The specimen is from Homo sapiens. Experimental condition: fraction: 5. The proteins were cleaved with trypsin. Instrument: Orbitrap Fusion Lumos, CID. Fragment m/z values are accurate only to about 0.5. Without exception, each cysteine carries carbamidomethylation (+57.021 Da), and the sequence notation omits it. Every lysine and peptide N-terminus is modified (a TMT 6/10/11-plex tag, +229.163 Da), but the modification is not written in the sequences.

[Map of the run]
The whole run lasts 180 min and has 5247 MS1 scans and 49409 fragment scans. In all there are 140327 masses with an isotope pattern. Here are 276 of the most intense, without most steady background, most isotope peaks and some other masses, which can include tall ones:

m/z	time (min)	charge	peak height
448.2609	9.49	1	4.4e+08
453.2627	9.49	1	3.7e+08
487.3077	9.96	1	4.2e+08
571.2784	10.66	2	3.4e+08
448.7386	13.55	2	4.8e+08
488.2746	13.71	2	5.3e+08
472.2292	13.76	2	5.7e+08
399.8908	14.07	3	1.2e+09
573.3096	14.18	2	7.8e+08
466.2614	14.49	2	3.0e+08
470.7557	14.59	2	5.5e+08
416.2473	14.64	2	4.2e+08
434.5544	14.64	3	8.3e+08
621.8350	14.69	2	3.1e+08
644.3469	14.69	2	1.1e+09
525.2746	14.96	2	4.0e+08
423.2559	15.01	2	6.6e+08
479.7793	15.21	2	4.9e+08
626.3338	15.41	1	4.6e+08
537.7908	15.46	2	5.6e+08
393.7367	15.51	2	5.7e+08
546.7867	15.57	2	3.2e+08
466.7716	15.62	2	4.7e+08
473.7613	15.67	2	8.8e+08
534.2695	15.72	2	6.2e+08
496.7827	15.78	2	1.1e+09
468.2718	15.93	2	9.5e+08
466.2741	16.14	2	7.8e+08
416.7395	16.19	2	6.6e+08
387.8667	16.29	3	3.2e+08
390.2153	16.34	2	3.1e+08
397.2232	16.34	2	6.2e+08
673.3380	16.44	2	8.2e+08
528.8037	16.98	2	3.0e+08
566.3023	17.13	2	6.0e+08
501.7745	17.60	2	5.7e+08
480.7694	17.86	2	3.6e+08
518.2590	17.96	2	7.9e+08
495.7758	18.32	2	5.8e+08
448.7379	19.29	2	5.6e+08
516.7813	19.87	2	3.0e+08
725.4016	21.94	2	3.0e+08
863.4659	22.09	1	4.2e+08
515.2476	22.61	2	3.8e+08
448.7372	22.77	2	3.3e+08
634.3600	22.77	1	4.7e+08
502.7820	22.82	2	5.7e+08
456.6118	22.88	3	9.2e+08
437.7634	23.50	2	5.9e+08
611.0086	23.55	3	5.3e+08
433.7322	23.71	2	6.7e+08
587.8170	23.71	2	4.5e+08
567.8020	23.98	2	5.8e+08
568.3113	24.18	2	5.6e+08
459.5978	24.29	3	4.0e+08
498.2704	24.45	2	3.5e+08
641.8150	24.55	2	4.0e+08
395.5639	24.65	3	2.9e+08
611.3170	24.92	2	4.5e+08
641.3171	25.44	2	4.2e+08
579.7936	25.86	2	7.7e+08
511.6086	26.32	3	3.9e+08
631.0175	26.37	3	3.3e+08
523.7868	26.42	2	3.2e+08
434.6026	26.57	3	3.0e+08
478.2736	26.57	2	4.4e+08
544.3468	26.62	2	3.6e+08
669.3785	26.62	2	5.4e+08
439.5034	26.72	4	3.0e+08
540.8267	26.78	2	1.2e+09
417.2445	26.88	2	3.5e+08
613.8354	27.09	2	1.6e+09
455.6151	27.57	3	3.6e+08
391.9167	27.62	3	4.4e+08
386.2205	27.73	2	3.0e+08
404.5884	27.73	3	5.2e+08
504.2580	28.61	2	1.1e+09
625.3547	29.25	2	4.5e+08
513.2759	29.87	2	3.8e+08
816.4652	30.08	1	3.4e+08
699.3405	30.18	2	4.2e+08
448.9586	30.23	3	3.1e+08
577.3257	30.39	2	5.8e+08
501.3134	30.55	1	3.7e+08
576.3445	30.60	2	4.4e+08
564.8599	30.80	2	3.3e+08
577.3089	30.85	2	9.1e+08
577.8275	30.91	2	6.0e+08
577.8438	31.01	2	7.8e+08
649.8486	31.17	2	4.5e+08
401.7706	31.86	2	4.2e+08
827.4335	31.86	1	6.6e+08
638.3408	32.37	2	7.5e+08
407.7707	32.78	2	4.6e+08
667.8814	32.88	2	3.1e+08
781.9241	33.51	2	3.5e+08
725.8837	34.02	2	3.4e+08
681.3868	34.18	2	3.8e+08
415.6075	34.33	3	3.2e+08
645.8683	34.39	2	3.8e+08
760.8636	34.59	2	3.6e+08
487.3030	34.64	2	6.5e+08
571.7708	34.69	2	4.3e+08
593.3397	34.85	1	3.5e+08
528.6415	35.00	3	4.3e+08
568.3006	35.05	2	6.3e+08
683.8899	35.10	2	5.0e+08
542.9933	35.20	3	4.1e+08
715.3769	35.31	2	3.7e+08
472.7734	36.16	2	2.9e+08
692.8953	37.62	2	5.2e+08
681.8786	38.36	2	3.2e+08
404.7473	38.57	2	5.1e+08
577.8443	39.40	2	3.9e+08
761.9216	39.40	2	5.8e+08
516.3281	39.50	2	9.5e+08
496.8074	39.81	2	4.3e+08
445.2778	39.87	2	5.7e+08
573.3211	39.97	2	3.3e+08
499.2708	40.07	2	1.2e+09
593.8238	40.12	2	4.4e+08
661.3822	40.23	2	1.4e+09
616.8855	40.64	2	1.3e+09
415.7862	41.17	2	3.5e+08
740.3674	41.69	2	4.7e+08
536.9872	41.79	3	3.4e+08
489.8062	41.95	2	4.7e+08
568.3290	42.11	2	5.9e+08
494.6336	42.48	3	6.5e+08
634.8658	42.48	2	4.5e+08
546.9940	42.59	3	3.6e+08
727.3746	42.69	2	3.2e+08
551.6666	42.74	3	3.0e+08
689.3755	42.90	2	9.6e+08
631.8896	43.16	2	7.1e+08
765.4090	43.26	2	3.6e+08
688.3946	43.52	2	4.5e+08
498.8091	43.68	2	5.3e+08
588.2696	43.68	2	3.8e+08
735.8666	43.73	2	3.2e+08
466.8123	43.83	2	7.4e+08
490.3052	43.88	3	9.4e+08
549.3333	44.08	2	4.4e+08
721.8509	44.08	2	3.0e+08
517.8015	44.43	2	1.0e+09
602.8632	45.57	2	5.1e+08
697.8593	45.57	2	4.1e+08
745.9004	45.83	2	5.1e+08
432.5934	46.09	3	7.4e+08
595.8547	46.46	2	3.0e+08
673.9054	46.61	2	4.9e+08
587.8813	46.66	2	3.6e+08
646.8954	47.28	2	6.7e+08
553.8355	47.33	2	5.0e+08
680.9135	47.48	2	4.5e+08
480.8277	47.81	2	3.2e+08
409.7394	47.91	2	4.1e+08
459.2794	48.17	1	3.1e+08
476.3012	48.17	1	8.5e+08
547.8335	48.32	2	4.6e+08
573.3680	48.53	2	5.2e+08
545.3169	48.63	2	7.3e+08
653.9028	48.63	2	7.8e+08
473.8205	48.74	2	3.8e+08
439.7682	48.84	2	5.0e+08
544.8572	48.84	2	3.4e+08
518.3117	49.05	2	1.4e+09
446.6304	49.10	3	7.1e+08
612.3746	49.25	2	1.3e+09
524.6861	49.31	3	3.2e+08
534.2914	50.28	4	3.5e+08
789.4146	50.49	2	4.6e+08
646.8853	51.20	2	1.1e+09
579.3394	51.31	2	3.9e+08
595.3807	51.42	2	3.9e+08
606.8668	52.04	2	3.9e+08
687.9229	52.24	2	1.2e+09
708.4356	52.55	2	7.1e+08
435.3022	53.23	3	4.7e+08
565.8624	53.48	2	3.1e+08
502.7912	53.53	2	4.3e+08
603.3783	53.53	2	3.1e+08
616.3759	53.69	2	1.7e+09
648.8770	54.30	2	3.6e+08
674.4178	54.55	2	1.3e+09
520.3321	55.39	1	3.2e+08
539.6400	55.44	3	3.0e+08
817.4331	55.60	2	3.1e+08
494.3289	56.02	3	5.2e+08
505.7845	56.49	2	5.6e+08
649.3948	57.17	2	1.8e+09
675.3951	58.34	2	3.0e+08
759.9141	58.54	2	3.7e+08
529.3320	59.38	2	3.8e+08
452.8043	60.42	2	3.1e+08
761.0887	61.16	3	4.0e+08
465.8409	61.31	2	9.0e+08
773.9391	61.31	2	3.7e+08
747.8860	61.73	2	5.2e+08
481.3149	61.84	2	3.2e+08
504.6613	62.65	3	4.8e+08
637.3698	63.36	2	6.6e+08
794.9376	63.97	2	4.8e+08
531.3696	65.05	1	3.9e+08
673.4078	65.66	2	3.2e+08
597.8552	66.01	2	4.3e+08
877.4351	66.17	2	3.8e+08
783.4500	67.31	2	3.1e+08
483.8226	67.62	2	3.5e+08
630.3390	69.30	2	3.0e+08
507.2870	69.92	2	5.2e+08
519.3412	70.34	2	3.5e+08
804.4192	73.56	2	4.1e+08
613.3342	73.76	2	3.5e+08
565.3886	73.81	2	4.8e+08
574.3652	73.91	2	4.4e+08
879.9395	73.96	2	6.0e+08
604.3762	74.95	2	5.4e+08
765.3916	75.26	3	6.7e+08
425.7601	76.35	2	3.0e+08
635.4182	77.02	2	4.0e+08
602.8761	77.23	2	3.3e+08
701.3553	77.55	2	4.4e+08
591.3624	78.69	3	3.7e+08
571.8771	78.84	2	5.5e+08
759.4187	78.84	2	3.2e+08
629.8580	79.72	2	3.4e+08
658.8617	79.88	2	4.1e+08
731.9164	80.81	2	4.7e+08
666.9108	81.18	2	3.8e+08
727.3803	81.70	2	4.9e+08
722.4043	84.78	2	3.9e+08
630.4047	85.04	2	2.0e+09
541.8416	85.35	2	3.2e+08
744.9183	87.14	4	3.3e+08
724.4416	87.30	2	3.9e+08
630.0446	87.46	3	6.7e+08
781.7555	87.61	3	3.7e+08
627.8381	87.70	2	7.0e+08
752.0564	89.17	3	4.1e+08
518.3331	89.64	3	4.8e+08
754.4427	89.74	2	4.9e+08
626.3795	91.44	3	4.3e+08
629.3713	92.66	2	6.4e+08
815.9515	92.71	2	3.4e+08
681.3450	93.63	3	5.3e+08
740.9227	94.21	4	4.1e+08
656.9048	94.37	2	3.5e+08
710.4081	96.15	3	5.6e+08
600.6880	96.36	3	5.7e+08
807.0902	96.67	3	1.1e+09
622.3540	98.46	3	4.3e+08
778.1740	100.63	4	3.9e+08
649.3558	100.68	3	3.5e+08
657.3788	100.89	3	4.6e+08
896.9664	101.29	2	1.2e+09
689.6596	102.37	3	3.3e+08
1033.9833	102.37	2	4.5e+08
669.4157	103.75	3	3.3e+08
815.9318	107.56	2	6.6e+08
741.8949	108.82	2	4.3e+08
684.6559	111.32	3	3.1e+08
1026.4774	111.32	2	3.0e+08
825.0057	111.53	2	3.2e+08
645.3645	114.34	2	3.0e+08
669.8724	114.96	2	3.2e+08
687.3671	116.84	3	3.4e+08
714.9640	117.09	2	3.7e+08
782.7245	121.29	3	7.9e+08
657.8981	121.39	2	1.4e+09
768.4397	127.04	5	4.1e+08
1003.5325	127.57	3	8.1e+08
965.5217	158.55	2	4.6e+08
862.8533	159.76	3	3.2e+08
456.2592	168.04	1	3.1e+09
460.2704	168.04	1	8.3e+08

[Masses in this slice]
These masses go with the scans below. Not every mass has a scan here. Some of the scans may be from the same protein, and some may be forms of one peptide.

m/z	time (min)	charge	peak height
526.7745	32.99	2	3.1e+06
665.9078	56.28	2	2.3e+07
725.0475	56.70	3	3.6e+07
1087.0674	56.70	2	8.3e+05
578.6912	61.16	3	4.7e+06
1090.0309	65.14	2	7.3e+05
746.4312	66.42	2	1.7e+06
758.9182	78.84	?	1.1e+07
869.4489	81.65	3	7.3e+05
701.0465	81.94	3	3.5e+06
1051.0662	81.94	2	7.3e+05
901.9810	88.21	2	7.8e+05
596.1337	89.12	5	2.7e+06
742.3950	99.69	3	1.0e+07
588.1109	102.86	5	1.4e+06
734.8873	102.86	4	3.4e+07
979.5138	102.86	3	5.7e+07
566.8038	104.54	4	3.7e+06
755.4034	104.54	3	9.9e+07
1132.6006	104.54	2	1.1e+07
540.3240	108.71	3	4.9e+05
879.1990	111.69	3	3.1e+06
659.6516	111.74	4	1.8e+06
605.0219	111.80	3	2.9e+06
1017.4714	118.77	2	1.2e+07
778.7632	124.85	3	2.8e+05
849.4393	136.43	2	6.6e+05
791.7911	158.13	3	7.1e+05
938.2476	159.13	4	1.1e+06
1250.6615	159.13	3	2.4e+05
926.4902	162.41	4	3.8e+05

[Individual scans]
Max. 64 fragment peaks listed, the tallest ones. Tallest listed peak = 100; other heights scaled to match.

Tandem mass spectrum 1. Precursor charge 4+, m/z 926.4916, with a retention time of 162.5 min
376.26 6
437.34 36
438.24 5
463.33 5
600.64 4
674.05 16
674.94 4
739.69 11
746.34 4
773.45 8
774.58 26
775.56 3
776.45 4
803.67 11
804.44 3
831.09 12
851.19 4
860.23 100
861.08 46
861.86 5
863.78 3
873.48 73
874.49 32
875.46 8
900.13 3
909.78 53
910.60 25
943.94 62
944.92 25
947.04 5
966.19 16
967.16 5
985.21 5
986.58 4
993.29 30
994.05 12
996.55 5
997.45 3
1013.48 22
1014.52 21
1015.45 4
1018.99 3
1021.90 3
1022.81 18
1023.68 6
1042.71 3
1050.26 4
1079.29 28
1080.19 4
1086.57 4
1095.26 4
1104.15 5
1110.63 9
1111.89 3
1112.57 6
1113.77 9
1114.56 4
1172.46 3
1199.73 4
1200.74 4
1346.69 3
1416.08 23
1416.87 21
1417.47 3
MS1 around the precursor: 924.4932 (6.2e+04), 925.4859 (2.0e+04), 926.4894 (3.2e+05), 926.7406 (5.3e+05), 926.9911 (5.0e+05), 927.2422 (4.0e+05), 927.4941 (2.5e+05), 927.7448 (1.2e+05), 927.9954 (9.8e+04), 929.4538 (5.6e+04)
Fragment assignments:
ion	m/z
y1	376.26
y6++	437.34
y2	463.33
b10++	674.05
b11++	739.69
b5	773.45
y5	776.45
b12++	803.67
y12++	831.09
b13++ or b6	860.23
y6	873.48
y6 M+1	874.49
b14++	909.78
y14++	943.94
y7	986.58
y15++	993.29
b16-H2O++ or b16-NH3++	1013.48
b8	1086.57
y17++	1113.77
b9	1199.73
b10	1346.69
b22++	1416.08
Likeliest peptide: ITSEISPELFMQLVPQYYFSNLPPSESK
Estimated probability: 0.99
Other candidates: none close
Protein: Putative pre-mRNA-splicing factor ATP-dependent RNA helicase DHX32 (DHX32, Q7L7V1)

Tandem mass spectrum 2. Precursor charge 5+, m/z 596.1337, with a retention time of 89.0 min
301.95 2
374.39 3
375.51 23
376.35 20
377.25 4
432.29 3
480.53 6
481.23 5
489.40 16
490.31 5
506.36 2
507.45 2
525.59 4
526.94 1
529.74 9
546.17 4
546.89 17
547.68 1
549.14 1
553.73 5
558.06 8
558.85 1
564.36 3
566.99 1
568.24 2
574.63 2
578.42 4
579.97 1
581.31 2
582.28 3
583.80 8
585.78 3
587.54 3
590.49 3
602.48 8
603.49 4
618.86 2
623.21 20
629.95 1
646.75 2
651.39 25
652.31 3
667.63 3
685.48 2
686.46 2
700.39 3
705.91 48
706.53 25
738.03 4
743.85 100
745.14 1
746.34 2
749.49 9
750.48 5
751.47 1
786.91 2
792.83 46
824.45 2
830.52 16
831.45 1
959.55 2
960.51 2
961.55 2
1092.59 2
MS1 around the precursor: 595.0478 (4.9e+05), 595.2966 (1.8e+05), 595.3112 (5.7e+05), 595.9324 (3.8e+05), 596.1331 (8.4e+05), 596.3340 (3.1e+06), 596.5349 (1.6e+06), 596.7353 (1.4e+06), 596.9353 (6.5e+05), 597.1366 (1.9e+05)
Fragment assignments: no ion series assigned
Likeliest peptide: none found

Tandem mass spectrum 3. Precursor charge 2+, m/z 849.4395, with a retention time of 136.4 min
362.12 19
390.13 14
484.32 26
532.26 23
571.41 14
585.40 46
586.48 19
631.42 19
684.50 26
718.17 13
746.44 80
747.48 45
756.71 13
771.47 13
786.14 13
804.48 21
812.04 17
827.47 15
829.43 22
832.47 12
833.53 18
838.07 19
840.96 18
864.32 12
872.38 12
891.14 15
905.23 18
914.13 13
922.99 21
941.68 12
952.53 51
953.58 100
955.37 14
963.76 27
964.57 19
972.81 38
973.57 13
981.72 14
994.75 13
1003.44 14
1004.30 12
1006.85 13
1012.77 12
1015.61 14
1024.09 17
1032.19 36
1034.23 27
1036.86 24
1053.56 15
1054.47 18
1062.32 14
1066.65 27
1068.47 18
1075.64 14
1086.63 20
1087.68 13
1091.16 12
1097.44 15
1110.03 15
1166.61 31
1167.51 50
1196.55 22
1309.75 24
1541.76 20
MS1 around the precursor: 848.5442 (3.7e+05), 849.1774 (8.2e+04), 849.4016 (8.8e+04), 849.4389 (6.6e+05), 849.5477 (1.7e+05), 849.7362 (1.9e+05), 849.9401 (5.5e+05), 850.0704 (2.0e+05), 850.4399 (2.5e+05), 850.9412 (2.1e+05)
Fragment assignments:
ion	m/z
a1	362.12
b1	390.13
y4	532.26
b3	631.42
b4	746.44
b4 M+1	747.48
y7	952.53
b6	1053.56
b7	1166.61
Likeliest peptide: CLQDFCLPFLR
Estimated probability: 0.90
Other candidates: none close
Protein: E3 ubiquitin-protein ligase UBR3 (UBR3, Q6ZT12)

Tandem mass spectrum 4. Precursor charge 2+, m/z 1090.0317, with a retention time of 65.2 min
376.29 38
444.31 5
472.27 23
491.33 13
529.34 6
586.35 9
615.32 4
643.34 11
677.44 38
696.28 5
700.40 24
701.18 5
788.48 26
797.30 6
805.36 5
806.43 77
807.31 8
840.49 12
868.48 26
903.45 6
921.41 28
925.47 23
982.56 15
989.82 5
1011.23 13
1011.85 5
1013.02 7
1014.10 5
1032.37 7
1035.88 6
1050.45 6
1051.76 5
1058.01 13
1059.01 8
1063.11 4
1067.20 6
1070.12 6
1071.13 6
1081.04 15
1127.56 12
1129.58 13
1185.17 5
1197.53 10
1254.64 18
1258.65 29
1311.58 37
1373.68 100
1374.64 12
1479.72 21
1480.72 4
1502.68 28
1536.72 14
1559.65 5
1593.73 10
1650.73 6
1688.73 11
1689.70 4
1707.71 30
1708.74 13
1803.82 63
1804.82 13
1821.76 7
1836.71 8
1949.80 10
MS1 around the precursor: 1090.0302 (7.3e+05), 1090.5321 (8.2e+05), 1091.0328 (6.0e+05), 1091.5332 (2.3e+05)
Fragment assignments:
ion	m/z
y1	376.29
a2	444.31
b2	472.27
y2	491.33
b3	529.34
b4	586.35
a5	615.32
b5	643.34
y4	677.44
b6	700.40
y5-H2O or y14-H2O++	788.48
y5	806.43
y5 M+1	807.31
a8	840.49
b8	868.48
y6-H2O	903.45
y6	921.41
b9	925.47
b10	982.56
y7-H2O	1032.37
y7	1050.45
precursor-H2O++	1081.04
b11	1129.58
y8	1197.53
y9	1254.64
b12	1258.65
y10	1311.58
b13	1373.68
b13 M+1	1374.64
y12	1479.72
y12 M+1	1480.72
b14	1502.68
y13	1536.72
b15	1559.65
y14	1593.73
y15	1650.73
b16	1688.73
y16	1707.71
y16 M+1	1708.74
b17	1803.82
b17 M+1	1804.82
y17	1836.71
Likeliest peptide: LEGGGGPAGGFEDEGEDK
Estimated probability: 0.99
Other candidates: none close
Protein: ETS domain-containing transcription factor ERF (ERF, P50548)

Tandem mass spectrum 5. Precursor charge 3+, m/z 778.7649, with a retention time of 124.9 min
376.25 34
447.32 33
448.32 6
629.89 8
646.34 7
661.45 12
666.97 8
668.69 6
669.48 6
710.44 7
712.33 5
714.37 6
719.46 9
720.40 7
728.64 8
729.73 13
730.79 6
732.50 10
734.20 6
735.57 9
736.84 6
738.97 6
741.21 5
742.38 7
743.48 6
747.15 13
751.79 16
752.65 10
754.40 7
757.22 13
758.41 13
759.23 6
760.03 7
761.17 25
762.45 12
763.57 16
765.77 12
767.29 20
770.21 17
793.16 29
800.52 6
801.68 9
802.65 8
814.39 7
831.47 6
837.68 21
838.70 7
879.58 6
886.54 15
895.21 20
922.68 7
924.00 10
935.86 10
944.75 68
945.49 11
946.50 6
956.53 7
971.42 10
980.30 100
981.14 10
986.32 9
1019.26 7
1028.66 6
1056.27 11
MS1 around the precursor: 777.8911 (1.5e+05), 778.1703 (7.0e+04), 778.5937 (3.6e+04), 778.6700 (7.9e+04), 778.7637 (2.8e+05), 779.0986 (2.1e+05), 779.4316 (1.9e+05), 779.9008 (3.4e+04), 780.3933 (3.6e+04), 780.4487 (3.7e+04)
Fragment assignments:
ion	m/z
y1	376.25
y2	447.32
y2 M+1	448.32
b4	646.34
y4	661.45
y5-H2O	714.37
b12-H2O++	719.46
y5	732.50
b13-H2O++	793.16
b6	831.47
b14++	837.68
y6	879.58
b15++	895.21
b16++	944.75
b17++ or y7	980.30
Likeliest peptide: GVIFGQTSSTFTFADVAK
Estimated probability: 0.99
Other candidates: none close
Protein: RanBP2-like and GRIP domain-containing protein 3 (RGPD3, A6NKT7) (or a close relative)

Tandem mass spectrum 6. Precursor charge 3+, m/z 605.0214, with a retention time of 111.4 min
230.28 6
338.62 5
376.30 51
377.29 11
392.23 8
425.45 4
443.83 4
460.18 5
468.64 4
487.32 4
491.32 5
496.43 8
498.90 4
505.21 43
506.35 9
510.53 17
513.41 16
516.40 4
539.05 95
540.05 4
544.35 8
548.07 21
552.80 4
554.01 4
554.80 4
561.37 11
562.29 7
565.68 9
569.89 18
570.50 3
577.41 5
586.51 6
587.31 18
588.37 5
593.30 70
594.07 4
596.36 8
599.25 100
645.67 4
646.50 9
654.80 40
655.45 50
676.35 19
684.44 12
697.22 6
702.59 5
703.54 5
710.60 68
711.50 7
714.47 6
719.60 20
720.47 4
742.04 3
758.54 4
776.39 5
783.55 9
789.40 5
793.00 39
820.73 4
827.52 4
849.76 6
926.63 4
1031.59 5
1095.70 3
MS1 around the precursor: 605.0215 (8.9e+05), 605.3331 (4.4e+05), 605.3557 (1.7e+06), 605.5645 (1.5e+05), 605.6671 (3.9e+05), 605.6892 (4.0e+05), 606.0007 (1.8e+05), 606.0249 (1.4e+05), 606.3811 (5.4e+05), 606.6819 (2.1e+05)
Fragment assignments:
ion	m/z
y1	376.30
y1 M+1	377.29
y2-H2O	487.32
y2	505.21
y2 M+1	506.35
b7-H2O++	510.53
b8-H2O++ or b3	539.05
b8++	548.07
precursor-H2O+++	599.25
b10++	654.80
b4-H2O	684.44
b11-H2O++	710.60
b11++ or y4	719.60
y5	776.39
Likeliest peptide: VPIYFSTGLTEK
Estimated probability: 0.99
Other candidates: none close
Protein: Integrator complex subunit 11 (INTS11, Q5TA45)

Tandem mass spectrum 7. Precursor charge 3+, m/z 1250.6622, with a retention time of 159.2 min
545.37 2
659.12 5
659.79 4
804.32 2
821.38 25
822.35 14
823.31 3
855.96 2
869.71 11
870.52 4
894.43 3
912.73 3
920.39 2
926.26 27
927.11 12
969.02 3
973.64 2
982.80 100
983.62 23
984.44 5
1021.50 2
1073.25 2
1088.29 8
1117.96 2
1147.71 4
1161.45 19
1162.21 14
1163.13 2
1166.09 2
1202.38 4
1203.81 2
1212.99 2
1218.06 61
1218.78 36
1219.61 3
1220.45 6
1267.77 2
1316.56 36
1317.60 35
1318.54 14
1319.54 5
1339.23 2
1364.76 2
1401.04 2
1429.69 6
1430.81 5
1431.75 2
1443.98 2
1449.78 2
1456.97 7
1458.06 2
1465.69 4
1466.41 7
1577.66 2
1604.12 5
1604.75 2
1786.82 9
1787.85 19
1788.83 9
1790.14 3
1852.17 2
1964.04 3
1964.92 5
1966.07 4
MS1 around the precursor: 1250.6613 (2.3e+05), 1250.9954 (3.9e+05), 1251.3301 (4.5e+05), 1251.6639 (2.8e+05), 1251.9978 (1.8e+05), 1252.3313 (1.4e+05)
Fragment assignments:
ion	m/z
y11++	659.12
y6	821.38
y6 M+1	822.35
b11++	869.71
y15++	894.43
y7	920.39
b12++	926.26
b13++	982.80
b16++	1161.45
b17++	1218.06
y11	1316.56
y11 M+1	1317.60
y12	1429.69
y12 M+1	1430.81
b9	1449.78
y15	1786.82
b13	1964.04
Likeliest peptide: AEDASKFELCQLLPLFLPPTTVPPECYR
Estimated probability: 0.90
Other candidates: none close
Protein: Neurochondrin (NCDN, Q9UBB6)

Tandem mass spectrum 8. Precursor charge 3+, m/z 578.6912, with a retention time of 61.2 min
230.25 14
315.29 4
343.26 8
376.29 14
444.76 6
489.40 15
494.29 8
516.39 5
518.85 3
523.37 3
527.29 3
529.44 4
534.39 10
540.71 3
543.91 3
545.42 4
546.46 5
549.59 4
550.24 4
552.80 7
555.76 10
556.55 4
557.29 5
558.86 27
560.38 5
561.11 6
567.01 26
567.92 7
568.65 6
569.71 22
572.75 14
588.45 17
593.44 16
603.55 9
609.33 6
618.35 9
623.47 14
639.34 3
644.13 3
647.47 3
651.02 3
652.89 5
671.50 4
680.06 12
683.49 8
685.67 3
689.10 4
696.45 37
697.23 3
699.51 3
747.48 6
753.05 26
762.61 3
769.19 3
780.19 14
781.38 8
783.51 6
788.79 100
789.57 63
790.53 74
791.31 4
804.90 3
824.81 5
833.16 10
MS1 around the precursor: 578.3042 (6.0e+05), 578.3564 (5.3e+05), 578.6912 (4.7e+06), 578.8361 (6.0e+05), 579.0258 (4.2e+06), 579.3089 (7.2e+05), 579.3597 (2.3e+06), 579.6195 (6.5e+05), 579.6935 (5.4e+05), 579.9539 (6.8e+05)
Fragment assignments:
ion	m/z
a1	315.29
b1	343.26
y1	376.29
y2	489.40
b5++	494.29
b6++	558.86
precursor-H2O+++	572.75
y6++	588.45
y3	618.35
b7++	623.47
y7++	652.89
b8++	680.06
y8++	696.45
y4	747.48
Likeliest peptide: ISEAKEELK
Estimated probability: 0.99
Other candidates: none close
Protein: M-phase phosphoprotein 8 (MPHOSPH8, Q99549)

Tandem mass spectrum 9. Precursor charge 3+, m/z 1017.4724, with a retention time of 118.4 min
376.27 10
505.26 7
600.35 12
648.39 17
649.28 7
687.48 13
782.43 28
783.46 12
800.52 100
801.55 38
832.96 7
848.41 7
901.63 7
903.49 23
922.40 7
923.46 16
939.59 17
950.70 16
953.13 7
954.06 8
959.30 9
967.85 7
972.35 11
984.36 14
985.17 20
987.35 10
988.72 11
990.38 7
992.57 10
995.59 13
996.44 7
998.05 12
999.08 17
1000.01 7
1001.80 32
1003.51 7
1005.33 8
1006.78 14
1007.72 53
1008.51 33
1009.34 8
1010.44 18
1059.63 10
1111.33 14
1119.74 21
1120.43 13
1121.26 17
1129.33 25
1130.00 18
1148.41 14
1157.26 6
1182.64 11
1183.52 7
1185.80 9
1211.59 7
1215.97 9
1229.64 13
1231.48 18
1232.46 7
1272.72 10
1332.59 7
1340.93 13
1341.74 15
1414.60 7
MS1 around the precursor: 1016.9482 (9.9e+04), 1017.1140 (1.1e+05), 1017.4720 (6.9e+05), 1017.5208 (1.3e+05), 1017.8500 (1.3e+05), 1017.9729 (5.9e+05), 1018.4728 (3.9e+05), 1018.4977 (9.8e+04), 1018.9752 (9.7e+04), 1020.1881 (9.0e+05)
Fragment assignments: no ion series assigned
Likeliest peptide: no confident match

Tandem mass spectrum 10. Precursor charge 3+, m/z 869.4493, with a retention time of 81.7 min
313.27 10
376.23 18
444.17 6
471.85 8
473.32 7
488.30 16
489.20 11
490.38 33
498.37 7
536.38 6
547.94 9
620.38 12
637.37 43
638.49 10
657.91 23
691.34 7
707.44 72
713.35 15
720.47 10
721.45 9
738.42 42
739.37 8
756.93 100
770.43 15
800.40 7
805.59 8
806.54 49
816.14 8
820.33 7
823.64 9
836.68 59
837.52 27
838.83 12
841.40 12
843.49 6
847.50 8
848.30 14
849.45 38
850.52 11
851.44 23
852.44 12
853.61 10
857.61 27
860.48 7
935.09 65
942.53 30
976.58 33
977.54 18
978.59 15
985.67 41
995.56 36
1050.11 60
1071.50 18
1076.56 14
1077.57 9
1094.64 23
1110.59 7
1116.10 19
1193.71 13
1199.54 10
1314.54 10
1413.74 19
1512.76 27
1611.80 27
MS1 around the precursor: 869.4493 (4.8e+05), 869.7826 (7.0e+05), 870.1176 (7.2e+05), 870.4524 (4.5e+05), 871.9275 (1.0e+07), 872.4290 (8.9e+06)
Fragment assignments:
ion	m/z
y1	376.23
b7++	471.85
y2-NH3	473.32
b2	488.30
y2	490.38
y6++	498.37
b8++	536.38
y7++	547.94
y3-NH3	620.38
y3	637.37
y3 M+1	638.49
b10++	657.91
b11++	707.44
b4	713.35
y4-H2O	720.47
y4	738.42
y4 M+1	739.37
b12++	756.93
b5	800.40
b13++	806.54
a6	843.49
y5-H2O	849.45
y5-H2O M+1	850.52
b15++	935.09
b7	942.53
b16-H2O++	976.58
b16++	985.67
y6	995.56
b17-H2O++	1050.11
b8	1071.50
y7-H2O	1076.56
y7	1094.64
y8	1193.71
b9	1199.54
b10	1314.54
b11	1413.74
b12	1512.76
b13	1611.80
Likeliest peptide: EEPQSAAEQDVVVQETFNK
Estimated probability: 0.99
Other candidates: none close
Protein: PR domain zinc finger protein 2 (PRDM2, Q13029)

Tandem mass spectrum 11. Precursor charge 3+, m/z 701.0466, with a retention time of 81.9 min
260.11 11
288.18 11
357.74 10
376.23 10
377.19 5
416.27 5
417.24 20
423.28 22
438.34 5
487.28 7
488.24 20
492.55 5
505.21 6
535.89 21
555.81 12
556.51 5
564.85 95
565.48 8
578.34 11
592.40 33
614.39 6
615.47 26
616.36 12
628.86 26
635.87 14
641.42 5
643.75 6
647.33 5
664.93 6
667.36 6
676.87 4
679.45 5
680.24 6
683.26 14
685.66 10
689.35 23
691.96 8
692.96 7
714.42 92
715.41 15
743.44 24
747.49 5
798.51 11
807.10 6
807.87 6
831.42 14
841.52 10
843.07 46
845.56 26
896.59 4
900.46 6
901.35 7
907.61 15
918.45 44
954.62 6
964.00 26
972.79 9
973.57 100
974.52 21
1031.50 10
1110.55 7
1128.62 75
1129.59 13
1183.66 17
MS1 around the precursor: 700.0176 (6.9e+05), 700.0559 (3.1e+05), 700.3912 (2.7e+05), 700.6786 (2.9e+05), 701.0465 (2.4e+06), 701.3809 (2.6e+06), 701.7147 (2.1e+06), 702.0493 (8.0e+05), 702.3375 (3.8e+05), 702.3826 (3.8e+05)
Fragment assignments:
ion	m/z
y2	288.18
y7++	416.27
y3	417.24
b6++	423.28
y4	488.24
b8++	535.89
y10-H2O++	555.81
y10++	564.85
b9++	592.40
b4	615.47
y5	616.36
y11++	628.86
b10++	635.87
b5	714.42
b5 M+1	715.41
b12++	743.44
b13-H2O++	798.51
y7	831.42
b14++	843.07
b6	845.56
y8-H2O	900.46
b15++	907.61
y8	918.45
b16++	964.00
b7	973.57
b7 M+1	974.52
y9	1031.50
y10-H2O	1110.55
y10	1128.62
y10 M+1	1129.59
b9	1183.66
Likeliest peptide: ANSLVMQPISQSQAEIR
Estimated probability: 0.99
Other candidates: none close
Protein: Putative pre-mRNA-splicing factor ATP-dependent RNA helicase DHX32 (DHX32, Q7L7V1)

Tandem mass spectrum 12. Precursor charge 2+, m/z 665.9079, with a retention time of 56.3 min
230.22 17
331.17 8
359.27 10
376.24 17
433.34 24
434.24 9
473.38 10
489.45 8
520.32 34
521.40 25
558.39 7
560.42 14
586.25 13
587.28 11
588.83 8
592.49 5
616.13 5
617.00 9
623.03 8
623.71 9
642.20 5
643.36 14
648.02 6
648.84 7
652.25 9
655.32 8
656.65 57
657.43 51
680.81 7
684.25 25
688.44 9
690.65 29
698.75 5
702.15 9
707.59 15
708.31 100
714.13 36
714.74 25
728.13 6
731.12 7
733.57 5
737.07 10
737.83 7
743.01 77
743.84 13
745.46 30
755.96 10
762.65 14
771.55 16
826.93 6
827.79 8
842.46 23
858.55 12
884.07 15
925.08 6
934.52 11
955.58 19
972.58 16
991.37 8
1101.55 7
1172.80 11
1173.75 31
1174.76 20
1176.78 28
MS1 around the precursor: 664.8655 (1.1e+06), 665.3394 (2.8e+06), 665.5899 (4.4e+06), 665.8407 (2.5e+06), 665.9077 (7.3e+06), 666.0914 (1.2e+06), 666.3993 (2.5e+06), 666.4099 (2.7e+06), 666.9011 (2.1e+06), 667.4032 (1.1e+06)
Fragment assignments:
ion	m/z
a1	331.17
b1 or y1-NH3	359.27
y1	376.24
b2	473.38
y2	489.45
a3	558.39
y3	560.42
b3	586.25
b4	643.36
precursor-H2O++	656.65
y4	688.44
y5	745.46
b5	771.55
b6	842.46
y6	858.55
b7	955.58
y7	972.58
Likeliest peptide: ENLGQALK
Estimated probability: 0.99
Other candidates: none close
Protein: HAUS augmin-like complex subunit 5 (HAUS5, O94927)

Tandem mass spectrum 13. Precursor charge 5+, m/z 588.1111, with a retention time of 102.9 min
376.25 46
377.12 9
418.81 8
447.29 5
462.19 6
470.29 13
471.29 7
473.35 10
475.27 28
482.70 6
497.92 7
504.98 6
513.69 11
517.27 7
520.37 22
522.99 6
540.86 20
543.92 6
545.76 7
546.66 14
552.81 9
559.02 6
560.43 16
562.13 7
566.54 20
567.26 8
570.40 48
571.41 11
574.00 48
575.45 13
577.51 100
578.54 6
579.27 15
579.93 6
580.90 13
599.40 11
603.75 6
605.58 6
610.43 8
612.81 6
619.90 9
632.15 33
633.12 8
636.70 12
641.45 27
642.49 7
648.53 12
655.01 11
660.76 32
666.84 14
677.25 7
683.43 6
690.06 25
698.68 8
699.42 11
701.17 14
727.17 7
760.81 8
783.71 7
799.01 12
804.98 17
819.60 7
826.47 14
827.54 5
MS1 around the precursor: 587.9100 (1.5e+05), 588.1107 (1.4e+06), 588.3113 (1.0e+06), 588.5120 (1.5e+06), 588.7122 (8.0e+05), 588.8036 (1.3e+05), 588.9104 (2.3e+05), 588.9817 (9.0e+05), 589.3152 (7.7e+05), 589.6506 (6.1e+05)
Fragment assignments:
ion	m/z
y1	376.25
y1 M+1	377.12
b4	610.43
y11++	641.45
b6	826.47
Likeliest peptide: VIPATDLSEQISTAGTEASGTGNMK
Estimated probability: 0.99
Other candidates: none close
Protein: Glycogen phosphorylase, liver form (PYGL, P06737)

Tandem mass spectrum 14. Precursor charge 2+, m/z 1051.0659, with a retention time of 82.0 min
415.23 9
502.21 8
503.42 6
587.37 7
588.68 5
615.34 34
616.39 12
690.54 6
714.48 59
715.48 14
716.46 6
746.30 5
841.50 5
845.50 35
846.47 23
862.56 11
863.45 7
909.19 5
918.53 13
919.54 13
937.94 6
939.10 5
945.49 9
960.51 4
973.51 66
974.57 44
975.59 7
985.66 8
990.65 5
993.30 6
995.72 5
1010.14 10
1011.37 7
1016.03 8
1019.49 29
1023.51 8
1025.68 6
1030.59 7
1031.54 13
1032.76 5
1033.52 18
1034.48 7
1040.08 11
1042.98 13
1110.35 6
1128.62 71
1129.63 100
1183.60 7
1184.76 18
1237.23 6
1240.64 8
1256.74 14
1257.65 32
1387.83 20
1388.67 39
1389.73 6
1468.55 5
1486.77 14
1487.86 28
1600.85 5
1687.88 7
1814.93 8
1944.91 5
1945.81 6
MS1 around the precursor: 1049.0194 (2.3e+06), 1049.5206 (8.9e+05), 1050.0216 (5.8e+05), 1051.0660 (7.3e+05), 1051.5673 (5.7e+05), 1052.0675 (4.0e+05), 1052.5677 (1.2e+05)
The same neutral mass as scan 11, in a different charge state and at about the same time. Shared peaks include that scan's b5, b6, b7, b9, y5, y8, y9 and y10.
Fragment assignments:
ion	m/z
b2	415.23
b3	502.21
a4	587.37
b4	615.34
y5	616.39
b5	714.48
b5 M+1	715.48
b6	845.50
b6 M+1	846.47
y8	918.53
a7	945.49
b7	973.51
b7 M+1	974.57
y9	1031.54
precursor-NH3++	1042.98
y10	1128.62
b9	1183.60
y11	1256.74
y12	1387.83
y13	1486.77
Likeliest peptide: ANSLVMQPISQSQAEIR
Estimated probability: 0.99
Other candidates: none close
Protein: Putative pre-mRNA-splicing factor ATP-dependent RNA helicase DHX32 (DHX32, Q7L7V1)

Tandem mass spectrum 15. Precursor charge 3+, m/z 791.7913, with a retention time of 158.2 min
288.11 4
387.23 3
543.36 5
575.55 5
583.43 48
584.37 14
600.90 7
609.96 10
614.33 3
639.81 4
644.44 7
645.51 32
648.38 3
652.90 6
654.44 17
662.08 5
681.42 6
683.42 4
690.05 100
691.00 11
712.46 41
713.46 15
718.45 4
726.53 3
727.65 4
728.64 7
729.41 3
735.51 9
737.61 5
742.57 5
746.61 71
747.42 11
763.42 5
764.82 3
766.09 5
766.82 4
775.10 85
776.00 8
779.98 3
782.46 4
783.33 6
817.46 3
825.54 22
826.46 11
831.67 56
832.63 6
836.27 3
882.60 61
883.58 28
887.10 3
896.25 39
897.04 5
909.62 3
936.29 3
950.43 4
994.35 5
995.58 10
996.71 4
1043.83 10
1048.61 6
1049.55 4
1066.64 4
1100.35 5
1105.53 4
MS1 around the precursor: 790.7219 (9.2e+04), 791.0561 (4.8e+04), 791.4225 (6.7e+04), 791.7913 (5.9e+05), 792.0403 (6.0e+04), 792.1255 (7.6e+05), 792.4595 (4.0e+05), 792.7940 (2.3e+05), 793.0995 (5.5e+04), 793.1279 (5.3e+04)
Fragment assignments:
ion	m/z
y3	387.23
b3	543.36
y5	583.43
y5 M+1	584.37
b10-H2O++	609.96
b4	644.44
b11-H2O++	645.51
b11++ or y13-H2O++	654.44
b12++	690.05
y6	712.46
y6 M+1	713.46
b13++	746.61
b14++	775.10
y7	825.54
y7 M+1	826.46
b15++	831.67
y8	882.60
y8 M+1	883.58
b16++	896.25
y9	995.58
y9 M+1	996.71
b19++	1043.83
b8	1048.61
b8 M+1	1049.55
y10	1066.64
Likeliest peptide: VDVTFGSLTSAALGLEPVVLR
Estimated probability: 0.99
Other candidates: none close
Protein: HAUS augmin-like complex subunit 5 (HAUS5, O94927)

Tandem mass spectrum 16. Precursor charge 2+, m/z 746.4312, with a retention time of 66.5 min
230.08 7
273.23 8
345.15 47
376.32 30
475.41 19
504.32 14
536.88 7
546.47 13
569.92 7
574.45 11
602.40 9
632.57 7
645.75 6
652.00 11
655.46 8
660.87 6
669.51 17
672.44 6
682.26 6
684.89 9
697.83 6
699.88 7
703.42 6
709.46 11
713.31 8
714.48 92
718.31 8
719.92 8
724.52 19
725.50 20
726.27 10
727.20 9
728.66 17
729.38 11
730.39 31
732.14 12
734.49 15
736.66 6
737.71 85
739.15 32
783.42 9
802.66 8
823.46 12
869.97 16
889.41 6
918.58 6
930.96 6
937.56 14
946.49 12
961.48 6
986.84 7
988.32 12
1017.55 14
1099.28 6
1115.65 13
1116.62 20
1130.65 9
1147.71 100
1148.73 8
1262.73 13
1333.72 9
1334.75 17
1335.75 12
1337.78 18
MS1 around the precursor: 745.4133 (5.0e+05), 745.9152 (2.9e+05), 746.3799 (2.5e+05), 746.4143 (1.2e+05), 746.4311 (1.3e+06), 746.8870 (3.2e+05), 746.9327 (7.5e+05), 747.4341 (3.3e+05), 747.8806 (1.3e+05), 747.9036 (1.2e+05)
Fragment assignments:
ion	m/z
b1	345.15
y1	376.32
y2	475.41
y3	546.47
y8++	574.45
b4	669.51
y4	709.46
precursor-H2O++	737.71
b5	783.42
y5	823.46
a6	918.58
y6	937.56
b6	946.49
b7	1017.55
b8	1116.62
y8-NH3	1130.65
y8	1147.71
y8 M+1	1148.73
Likeliest peptide: DPLNNYAVK
Estimated probability: 0.99
Other candidates: none close
Protein: Inactive tyrosine-protein kinase PEAK1 (PEAK1, Q9H792)

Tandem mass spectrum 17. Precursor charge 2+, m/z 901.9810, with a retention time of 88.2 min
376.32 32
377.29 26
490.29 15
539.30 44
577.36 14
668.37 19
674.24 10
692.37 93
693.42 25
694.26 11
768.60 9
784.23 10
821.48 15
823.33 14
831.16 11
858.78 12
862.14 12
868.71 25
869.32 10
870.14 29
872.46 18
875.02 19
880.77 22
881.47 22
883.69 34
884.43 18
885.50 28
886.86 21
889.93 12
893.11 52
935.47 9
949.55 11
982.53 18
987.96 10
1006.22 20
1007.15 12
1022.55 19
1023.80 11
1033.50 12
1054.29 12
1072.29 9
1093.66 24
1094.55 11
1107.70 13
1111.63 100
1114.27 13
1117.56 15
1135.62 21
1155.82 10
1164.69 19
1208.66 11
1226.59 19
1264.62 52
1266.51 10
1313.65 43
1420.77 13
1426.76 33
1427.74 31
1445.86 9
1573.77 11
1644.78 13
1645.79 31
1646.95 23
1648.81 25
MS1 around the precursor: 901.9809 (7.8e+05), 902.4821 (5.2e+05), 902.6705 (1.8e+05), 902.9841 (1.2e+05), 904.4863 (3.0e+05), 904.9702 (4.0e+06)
Fragment assignments:
ion	m/z
y1	376.32
b1	377.29
b2	490.29
y2	539.30
b3	577.36
y3	668.37
b4	692.37
b4 M+1	693.42
b5	821.48
precursor-H2O++	893.11
b6	935.47
y6	982.53
b7	1022.55
y7-H2O	1093.66
y7	1111.63
b8-H2O	1117.56
b8	1135.62
y8-H2O	1208.66
y8	1226.59
b9	1264.62
y9	1313.65
y10	1426.76
Likeliest peptide: FLSDENSLEYK
Estimated probability: 0.99
Other candidates: none close
Protein: SURP and G-patch domain-containing protein 2 (SUGP2, Q8IX01)

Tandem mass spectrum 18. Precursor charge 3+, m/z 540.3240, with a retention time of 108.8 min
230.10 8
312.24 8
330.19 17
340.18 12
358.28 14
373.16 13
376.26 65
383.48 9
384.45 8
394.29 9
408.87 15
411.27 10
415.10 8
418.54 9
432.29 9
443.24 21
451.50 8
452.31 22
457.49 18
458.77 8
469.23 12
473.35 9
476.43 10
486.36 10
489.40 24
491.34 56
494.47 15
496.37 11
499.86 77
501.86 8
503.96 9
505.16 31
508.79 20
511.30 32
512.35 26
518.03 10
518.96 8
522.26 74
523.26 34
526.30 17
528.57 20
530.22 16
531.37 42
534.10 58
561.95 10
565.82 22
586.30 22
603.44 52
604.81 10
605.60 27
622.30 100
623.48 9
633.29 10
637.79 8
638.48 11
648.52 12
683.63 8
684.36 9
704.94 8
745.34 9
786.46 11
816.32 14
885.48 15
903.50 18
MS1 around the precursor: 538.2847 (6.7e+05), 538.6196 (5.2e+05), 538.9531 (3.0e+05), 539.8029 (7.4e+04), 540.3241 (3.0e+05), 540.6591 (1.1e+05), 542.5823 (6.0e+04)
Fragment assignments:
ion	m/z
y1-H2O	358.28
y1	376.26
b5++	408.87
b6++	452.31
y2	489.40
a2	491.34
y7++	494.47
b7-H2O++	499.86
b7++	508.79
b8++	565.82
y3	603.44
b9++	622.30
b4	745.34
b5	816.32
b6	903.50
Likeliest peptide: ECILASLNIK
Estimated probability: 0.95
Other candidates: NVPFSELNLK [0.05]
Protein: Calcium-activated potassium channel subunit alpha-1 (KCNMA1, Q12791)

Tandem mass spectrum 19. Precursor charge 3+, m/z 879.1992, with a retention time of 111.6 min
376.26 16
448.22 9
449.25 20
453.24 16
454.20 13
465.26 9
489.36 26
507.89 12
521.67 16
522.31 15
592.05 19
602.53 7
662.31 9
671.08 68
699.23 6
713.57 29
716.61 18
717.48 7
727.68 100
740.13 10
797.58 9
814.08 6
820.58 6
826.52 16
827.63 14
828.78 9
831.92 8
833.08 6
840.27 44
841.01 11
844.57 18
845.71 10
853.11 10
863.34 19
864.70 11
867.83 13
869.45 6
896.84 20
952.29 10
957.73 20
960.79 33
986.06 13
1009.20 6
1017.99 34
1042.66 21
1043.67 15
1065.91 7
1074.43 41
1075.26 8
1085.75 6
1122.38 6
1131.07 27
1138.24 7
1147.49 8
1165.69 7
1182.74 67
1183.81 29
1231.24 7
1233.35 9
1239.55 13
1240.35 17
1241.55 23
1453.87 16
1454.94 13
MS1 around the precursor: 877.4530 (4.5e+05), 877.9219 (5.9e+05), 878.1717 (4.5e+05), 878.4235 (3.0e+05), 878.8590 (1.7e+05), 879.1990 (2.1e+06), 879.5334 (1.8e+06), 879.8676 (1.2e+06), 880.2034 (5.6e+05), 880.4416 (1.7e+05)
Fragment assignments:
ion	m/z
y1	376.26
b4++	465.26
y2	489.36
b5++	522.31
y8++	592.05
y3	602.53
b8++	671.08
y4	716.61
y4 M+1	717.48
b9++	727.68
y11-H2O++	740.13
y12++	797.58
y5-H2O	826.52
b11++	840.27
y5	844.57
y5 M+1	845.71
b12++	896.84
y6	957.73
b13++	960.79
b14++	1017.99
b5	1042.66
b5 M+1	1043.67
b15++	1074.43
y7	1085.75
b16++	1131.07
y8-NH3	1165.69
y8	1182.74
y8 M+1	1183.81
b9	1453.87
b9 M+1	1454.94
Likeliest peptide: NNNKLPSNLPQLQNLIK
Estimated probability: 0.99
Other candidates: none close
Protein: Protein SDA1 homolog (SDAD1, Q9NVU7)

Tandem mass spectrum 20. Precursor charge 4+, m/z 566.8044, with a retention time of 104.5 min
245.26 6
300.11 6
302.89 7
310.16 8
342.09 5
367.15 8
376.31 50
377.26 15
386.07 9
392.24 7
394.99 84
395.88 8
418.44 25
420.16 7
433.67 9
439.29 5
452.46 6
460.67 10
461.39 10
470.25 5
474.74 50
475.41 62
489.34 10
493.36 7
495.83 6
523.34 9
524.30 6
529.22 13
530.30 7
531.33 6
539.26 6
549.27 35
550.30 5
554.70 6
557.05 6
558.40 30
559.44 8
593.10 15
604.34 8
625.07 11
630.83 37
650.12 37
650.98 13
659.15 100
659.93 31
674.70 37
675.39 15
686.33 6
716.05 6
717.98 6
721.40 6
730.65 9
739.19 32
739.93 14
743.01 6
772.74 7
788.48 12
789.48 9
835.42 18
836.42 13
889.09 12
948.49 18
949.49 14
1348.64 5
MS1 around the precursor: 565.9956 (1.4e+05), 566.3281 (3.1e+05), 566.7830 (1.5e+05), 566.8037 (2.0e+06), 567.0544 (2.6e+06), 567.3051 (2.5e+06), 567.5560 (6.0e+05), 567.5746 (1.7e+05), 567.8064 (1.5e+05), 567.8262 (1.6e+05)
Fragment assignments:
ion	m/z
y2++	245.26
y3++	302.89
y1	376.31
y1 M+1	377.26
y5++	394.99
b5++	418.44
b6++	474.74
y2	489.34
y3	604.34
b8++	625.07
y9++	659.15
b9++	674.70
b4	721.40
b10++	739.19
y5	788.48
b5	835.42
b6	948.49
b6 M+1	949.49
Likeliest peptide: EYAQNIWNVEPSDLK
Estimated probability: 0.99
Other candidates: none close
Protein: Glycogen phosphorylase, liver form (PYGL, P06737)

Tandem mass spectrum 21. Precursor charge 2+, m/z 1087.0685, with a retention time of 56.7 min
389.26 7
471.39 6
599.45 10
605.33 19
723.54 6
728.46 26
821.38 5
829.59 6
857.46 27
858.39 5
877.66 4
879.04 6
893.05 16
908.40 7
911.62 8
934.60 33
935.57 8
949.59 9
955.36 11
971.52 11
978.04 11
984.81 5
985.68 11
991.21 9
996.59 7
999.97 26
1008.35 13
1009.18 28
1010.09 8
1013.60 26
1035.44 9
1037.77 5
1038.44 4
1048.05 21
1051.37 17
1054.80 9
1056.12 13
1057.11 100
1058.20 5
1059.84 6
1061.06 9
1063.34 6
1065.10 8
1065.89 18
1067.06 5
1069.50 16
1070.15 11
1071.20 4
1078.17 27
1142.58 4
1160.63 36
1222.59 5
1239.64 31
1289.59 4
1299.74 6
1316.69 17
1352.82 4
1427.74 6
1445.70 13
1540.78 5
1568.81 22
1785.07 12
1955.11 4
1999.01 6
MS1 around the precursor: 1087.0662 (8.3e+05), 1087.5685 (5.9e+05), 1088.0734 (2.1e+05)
Fragment assignments:
ion	m/z
y3	389.26
b2	471.39
b3	599.45
y5	605.33
y12++	723.54
b4	728.46
y7	821.38
a5	829.59
b5	857.46
b5 M+1	858.39
b13++	893.05
y15++	908.40
y8	934.60
y8 M+1	935.57
b14++	949.59
a6	985.68
b6-NH3	996.59
b15++	999.97
b6	1013.60
precursor-H2O++	1078.17
y10-H2O	1142.58
y10	1160.63
b8-NH3	1222.59
b8	1239.64
y11-NH3	1299.74
y11	1316.69
b9	1352.82
y12-H2O	1427.74
y12	1445.70
a11	1540.78
b11	1568.81
b13	1785.07
b15	1999.01
Likeliest peptide: QLQEERPELSESELTR
Estimated probability: 0.99
Other candidates: none close
Protein: Nucleolar transcription factor 1 (UBTF, P17480)

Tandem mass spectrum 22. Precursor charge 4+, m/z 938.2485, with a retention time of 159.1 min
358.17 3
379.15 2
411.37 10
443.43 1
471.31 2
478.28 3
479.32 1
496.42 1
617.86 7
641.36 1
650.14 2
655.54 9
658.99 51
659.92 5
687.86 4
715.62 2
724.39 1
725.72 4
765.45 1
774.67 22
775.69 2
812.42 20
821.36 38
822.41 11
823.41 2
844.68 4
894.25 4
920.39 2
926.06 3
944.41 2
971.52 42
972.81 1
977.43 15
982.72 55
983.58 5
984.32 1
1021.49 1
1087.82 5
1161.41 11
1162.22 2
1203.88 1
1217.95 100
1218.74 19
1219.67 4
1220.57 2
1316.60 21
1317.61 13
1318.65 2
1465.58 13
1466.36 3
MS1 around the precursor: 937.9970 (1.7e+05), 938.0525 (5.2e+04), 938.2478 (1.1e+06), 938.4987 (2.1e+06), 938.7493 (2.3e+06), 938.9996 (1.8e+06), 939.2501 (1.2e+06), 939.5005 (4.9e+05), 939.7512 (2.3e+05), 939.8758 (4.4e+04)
The same neutral mass as scan 7, in a different charge state and at about the same time. Recurring here: scan 7's b12++, b13++, b16++, b17++, y6, y11, y11++ and y15++.
Fragment assignments:
ion	m/z
y6++	411.37
y11++	658.99
b9++	725.72
y6	821.36
y6 M+1	822.41
y15++	894.25
b12++	926.06
b13++	982.72
y8	1021.49
b15++	1087.82
b16++	1161.41
b17++	1217.95
y11	1316.60
y11 M+1	1317.61
b22++	1465.58
Likeliest peptide: AEDASKFELCQLLPLFLPPTTVPPECYR
Estimated probability: 0.90
Other candidates: none close
Protein: Neurochondrin (NCDN, Q9UBB6)

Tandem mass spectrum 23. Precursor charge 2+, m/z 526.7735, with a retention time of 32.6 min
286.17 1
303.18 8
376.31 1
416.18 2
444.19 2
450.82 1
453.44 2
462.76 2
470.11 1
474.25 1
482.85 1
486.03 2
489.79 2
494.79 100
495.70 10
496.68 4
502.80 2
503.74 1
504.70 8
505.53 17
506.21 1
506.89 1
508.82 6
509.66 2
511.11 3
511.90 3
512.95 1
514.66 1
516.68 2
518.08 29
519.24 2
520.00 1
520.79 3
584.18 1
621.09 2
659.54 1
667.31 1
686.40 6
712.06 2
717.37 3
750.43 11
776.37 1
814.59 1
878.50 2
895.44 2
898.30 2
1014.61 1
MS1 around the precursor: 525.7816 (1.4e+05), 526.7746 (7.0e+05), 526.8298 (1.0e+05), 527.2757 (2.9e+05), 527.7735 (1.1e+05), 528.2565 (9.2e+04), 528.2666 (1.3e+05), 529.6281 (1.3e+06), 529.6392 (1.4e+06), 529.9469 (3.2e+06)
Fragment assignments: no ion series assigned
Likeliest peptide: unassigned

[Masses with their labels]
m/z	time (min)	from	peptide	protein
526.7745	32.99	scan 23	unassigned	-
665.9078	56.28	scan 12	ENLGQALK	HAUS5
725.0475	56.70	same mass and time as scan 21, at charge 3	QLQEERPELSESELTR	UBTF
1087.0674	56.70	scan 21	QLQEERPELSESELTR	UBTF
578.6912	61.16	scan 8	ISEAKEELK	MPHOSPH8
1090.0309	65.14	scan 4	LEGGGGPAGGFEDEGEDK	ERF
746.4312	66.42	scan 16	DPLNNYAVK	PEAK1
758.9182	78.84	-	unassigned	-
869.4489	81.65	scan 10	EEPQSAAEQDVVVQETFNK	PRDM2
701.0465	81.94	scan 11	ANSLVMQPISQSQAEIR	DHX32
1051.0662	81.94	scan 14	ANSLVMQPISQSQAEIR	DHX32
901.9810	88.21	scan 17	FLSDENSLEYK	SUGP2
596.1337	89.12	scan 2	unassigned	-
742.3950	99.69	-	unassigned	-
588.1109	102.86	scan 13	VIPATDLSEQISTAGTEASGTGNMK	PYGL
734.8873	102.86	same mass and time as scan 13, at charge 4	VIPATDLSEQISTAGTEASGTGNMK	PYGL
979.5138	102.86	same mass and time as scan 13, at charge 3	VIPATDLSEQISTAGTEASGTGNMK	PYGL
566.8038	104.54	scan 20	EYAQNIWNVEPSDLK	PYGL
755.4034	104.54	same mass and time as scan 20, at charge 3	EYAQNIWNVEPSDLK	PYGL
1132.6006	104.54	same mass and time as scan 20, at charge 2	EYAQNIWNVEPSDLK	PYGL
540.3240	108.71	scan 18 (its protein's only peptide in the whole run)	ECILASLNIK	KCNMA1 (rests on one peptide)
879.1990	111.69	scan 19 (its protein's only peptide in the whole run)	NNNKLPSNLPQLQNLIK	SDAD1 (rests on one peptide)
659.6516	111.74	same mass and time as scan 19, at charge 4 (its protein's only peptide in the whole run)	NNNKLPSNLPQLQNLIK	SDAD1 (rests on one peptide)
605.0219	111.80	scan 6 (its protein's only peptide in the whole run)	VPIYFSTGLTEK	INTS11 (rests on one peptide)
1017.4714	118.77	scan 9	unassigned	-
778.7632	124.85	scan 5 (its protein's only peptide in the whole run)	GVIFGQTSSTFTFADVAK	RGPD3 (or a close relative) (rests on one peptide)
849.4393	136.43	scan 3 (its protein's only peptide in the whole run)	CLQDFCLPFLR	UBR3 (rests on one peptide)
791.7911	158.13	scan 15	VDVTFGSLTSAALGLEPVVLR	HAUS5
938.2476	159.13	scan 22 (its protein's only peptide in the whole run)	AEDASKFELCQLLPLFLPPTTVPPECYR	NCDN (rests on one peptide)
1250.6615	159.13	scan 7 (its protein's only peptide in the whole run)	AEDASKFELCQLLPLFLPPTTVPPECYR	NCDN (rests on one peptide)
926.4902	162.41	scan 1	ITSEISPELFMQLVPQYYFSNLPPSESK	DHX32

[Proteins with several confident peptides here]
- Scans 1, 11 and 14: 2 peptides of Putative pre-mRNA-splicing factor ATP-dependent RNA helicase DHX32 (DHX32, Q7L7V1). These scans cover residues 372-388 and 680-707 of its 743 residues.
- Scans 12 and 15: 2 peptides of HAUS augmin-like complex subunit 5 (HAUS5, O94927). These scans cover residues 166-186 and 565-572 of its 633 residues.
- Scans 13 and 20: 2 peptides of Glycogen phosphorylase, liver form (PYGL, P06737). These scans cover residues 657-681 and 820-834 of its 847 residues.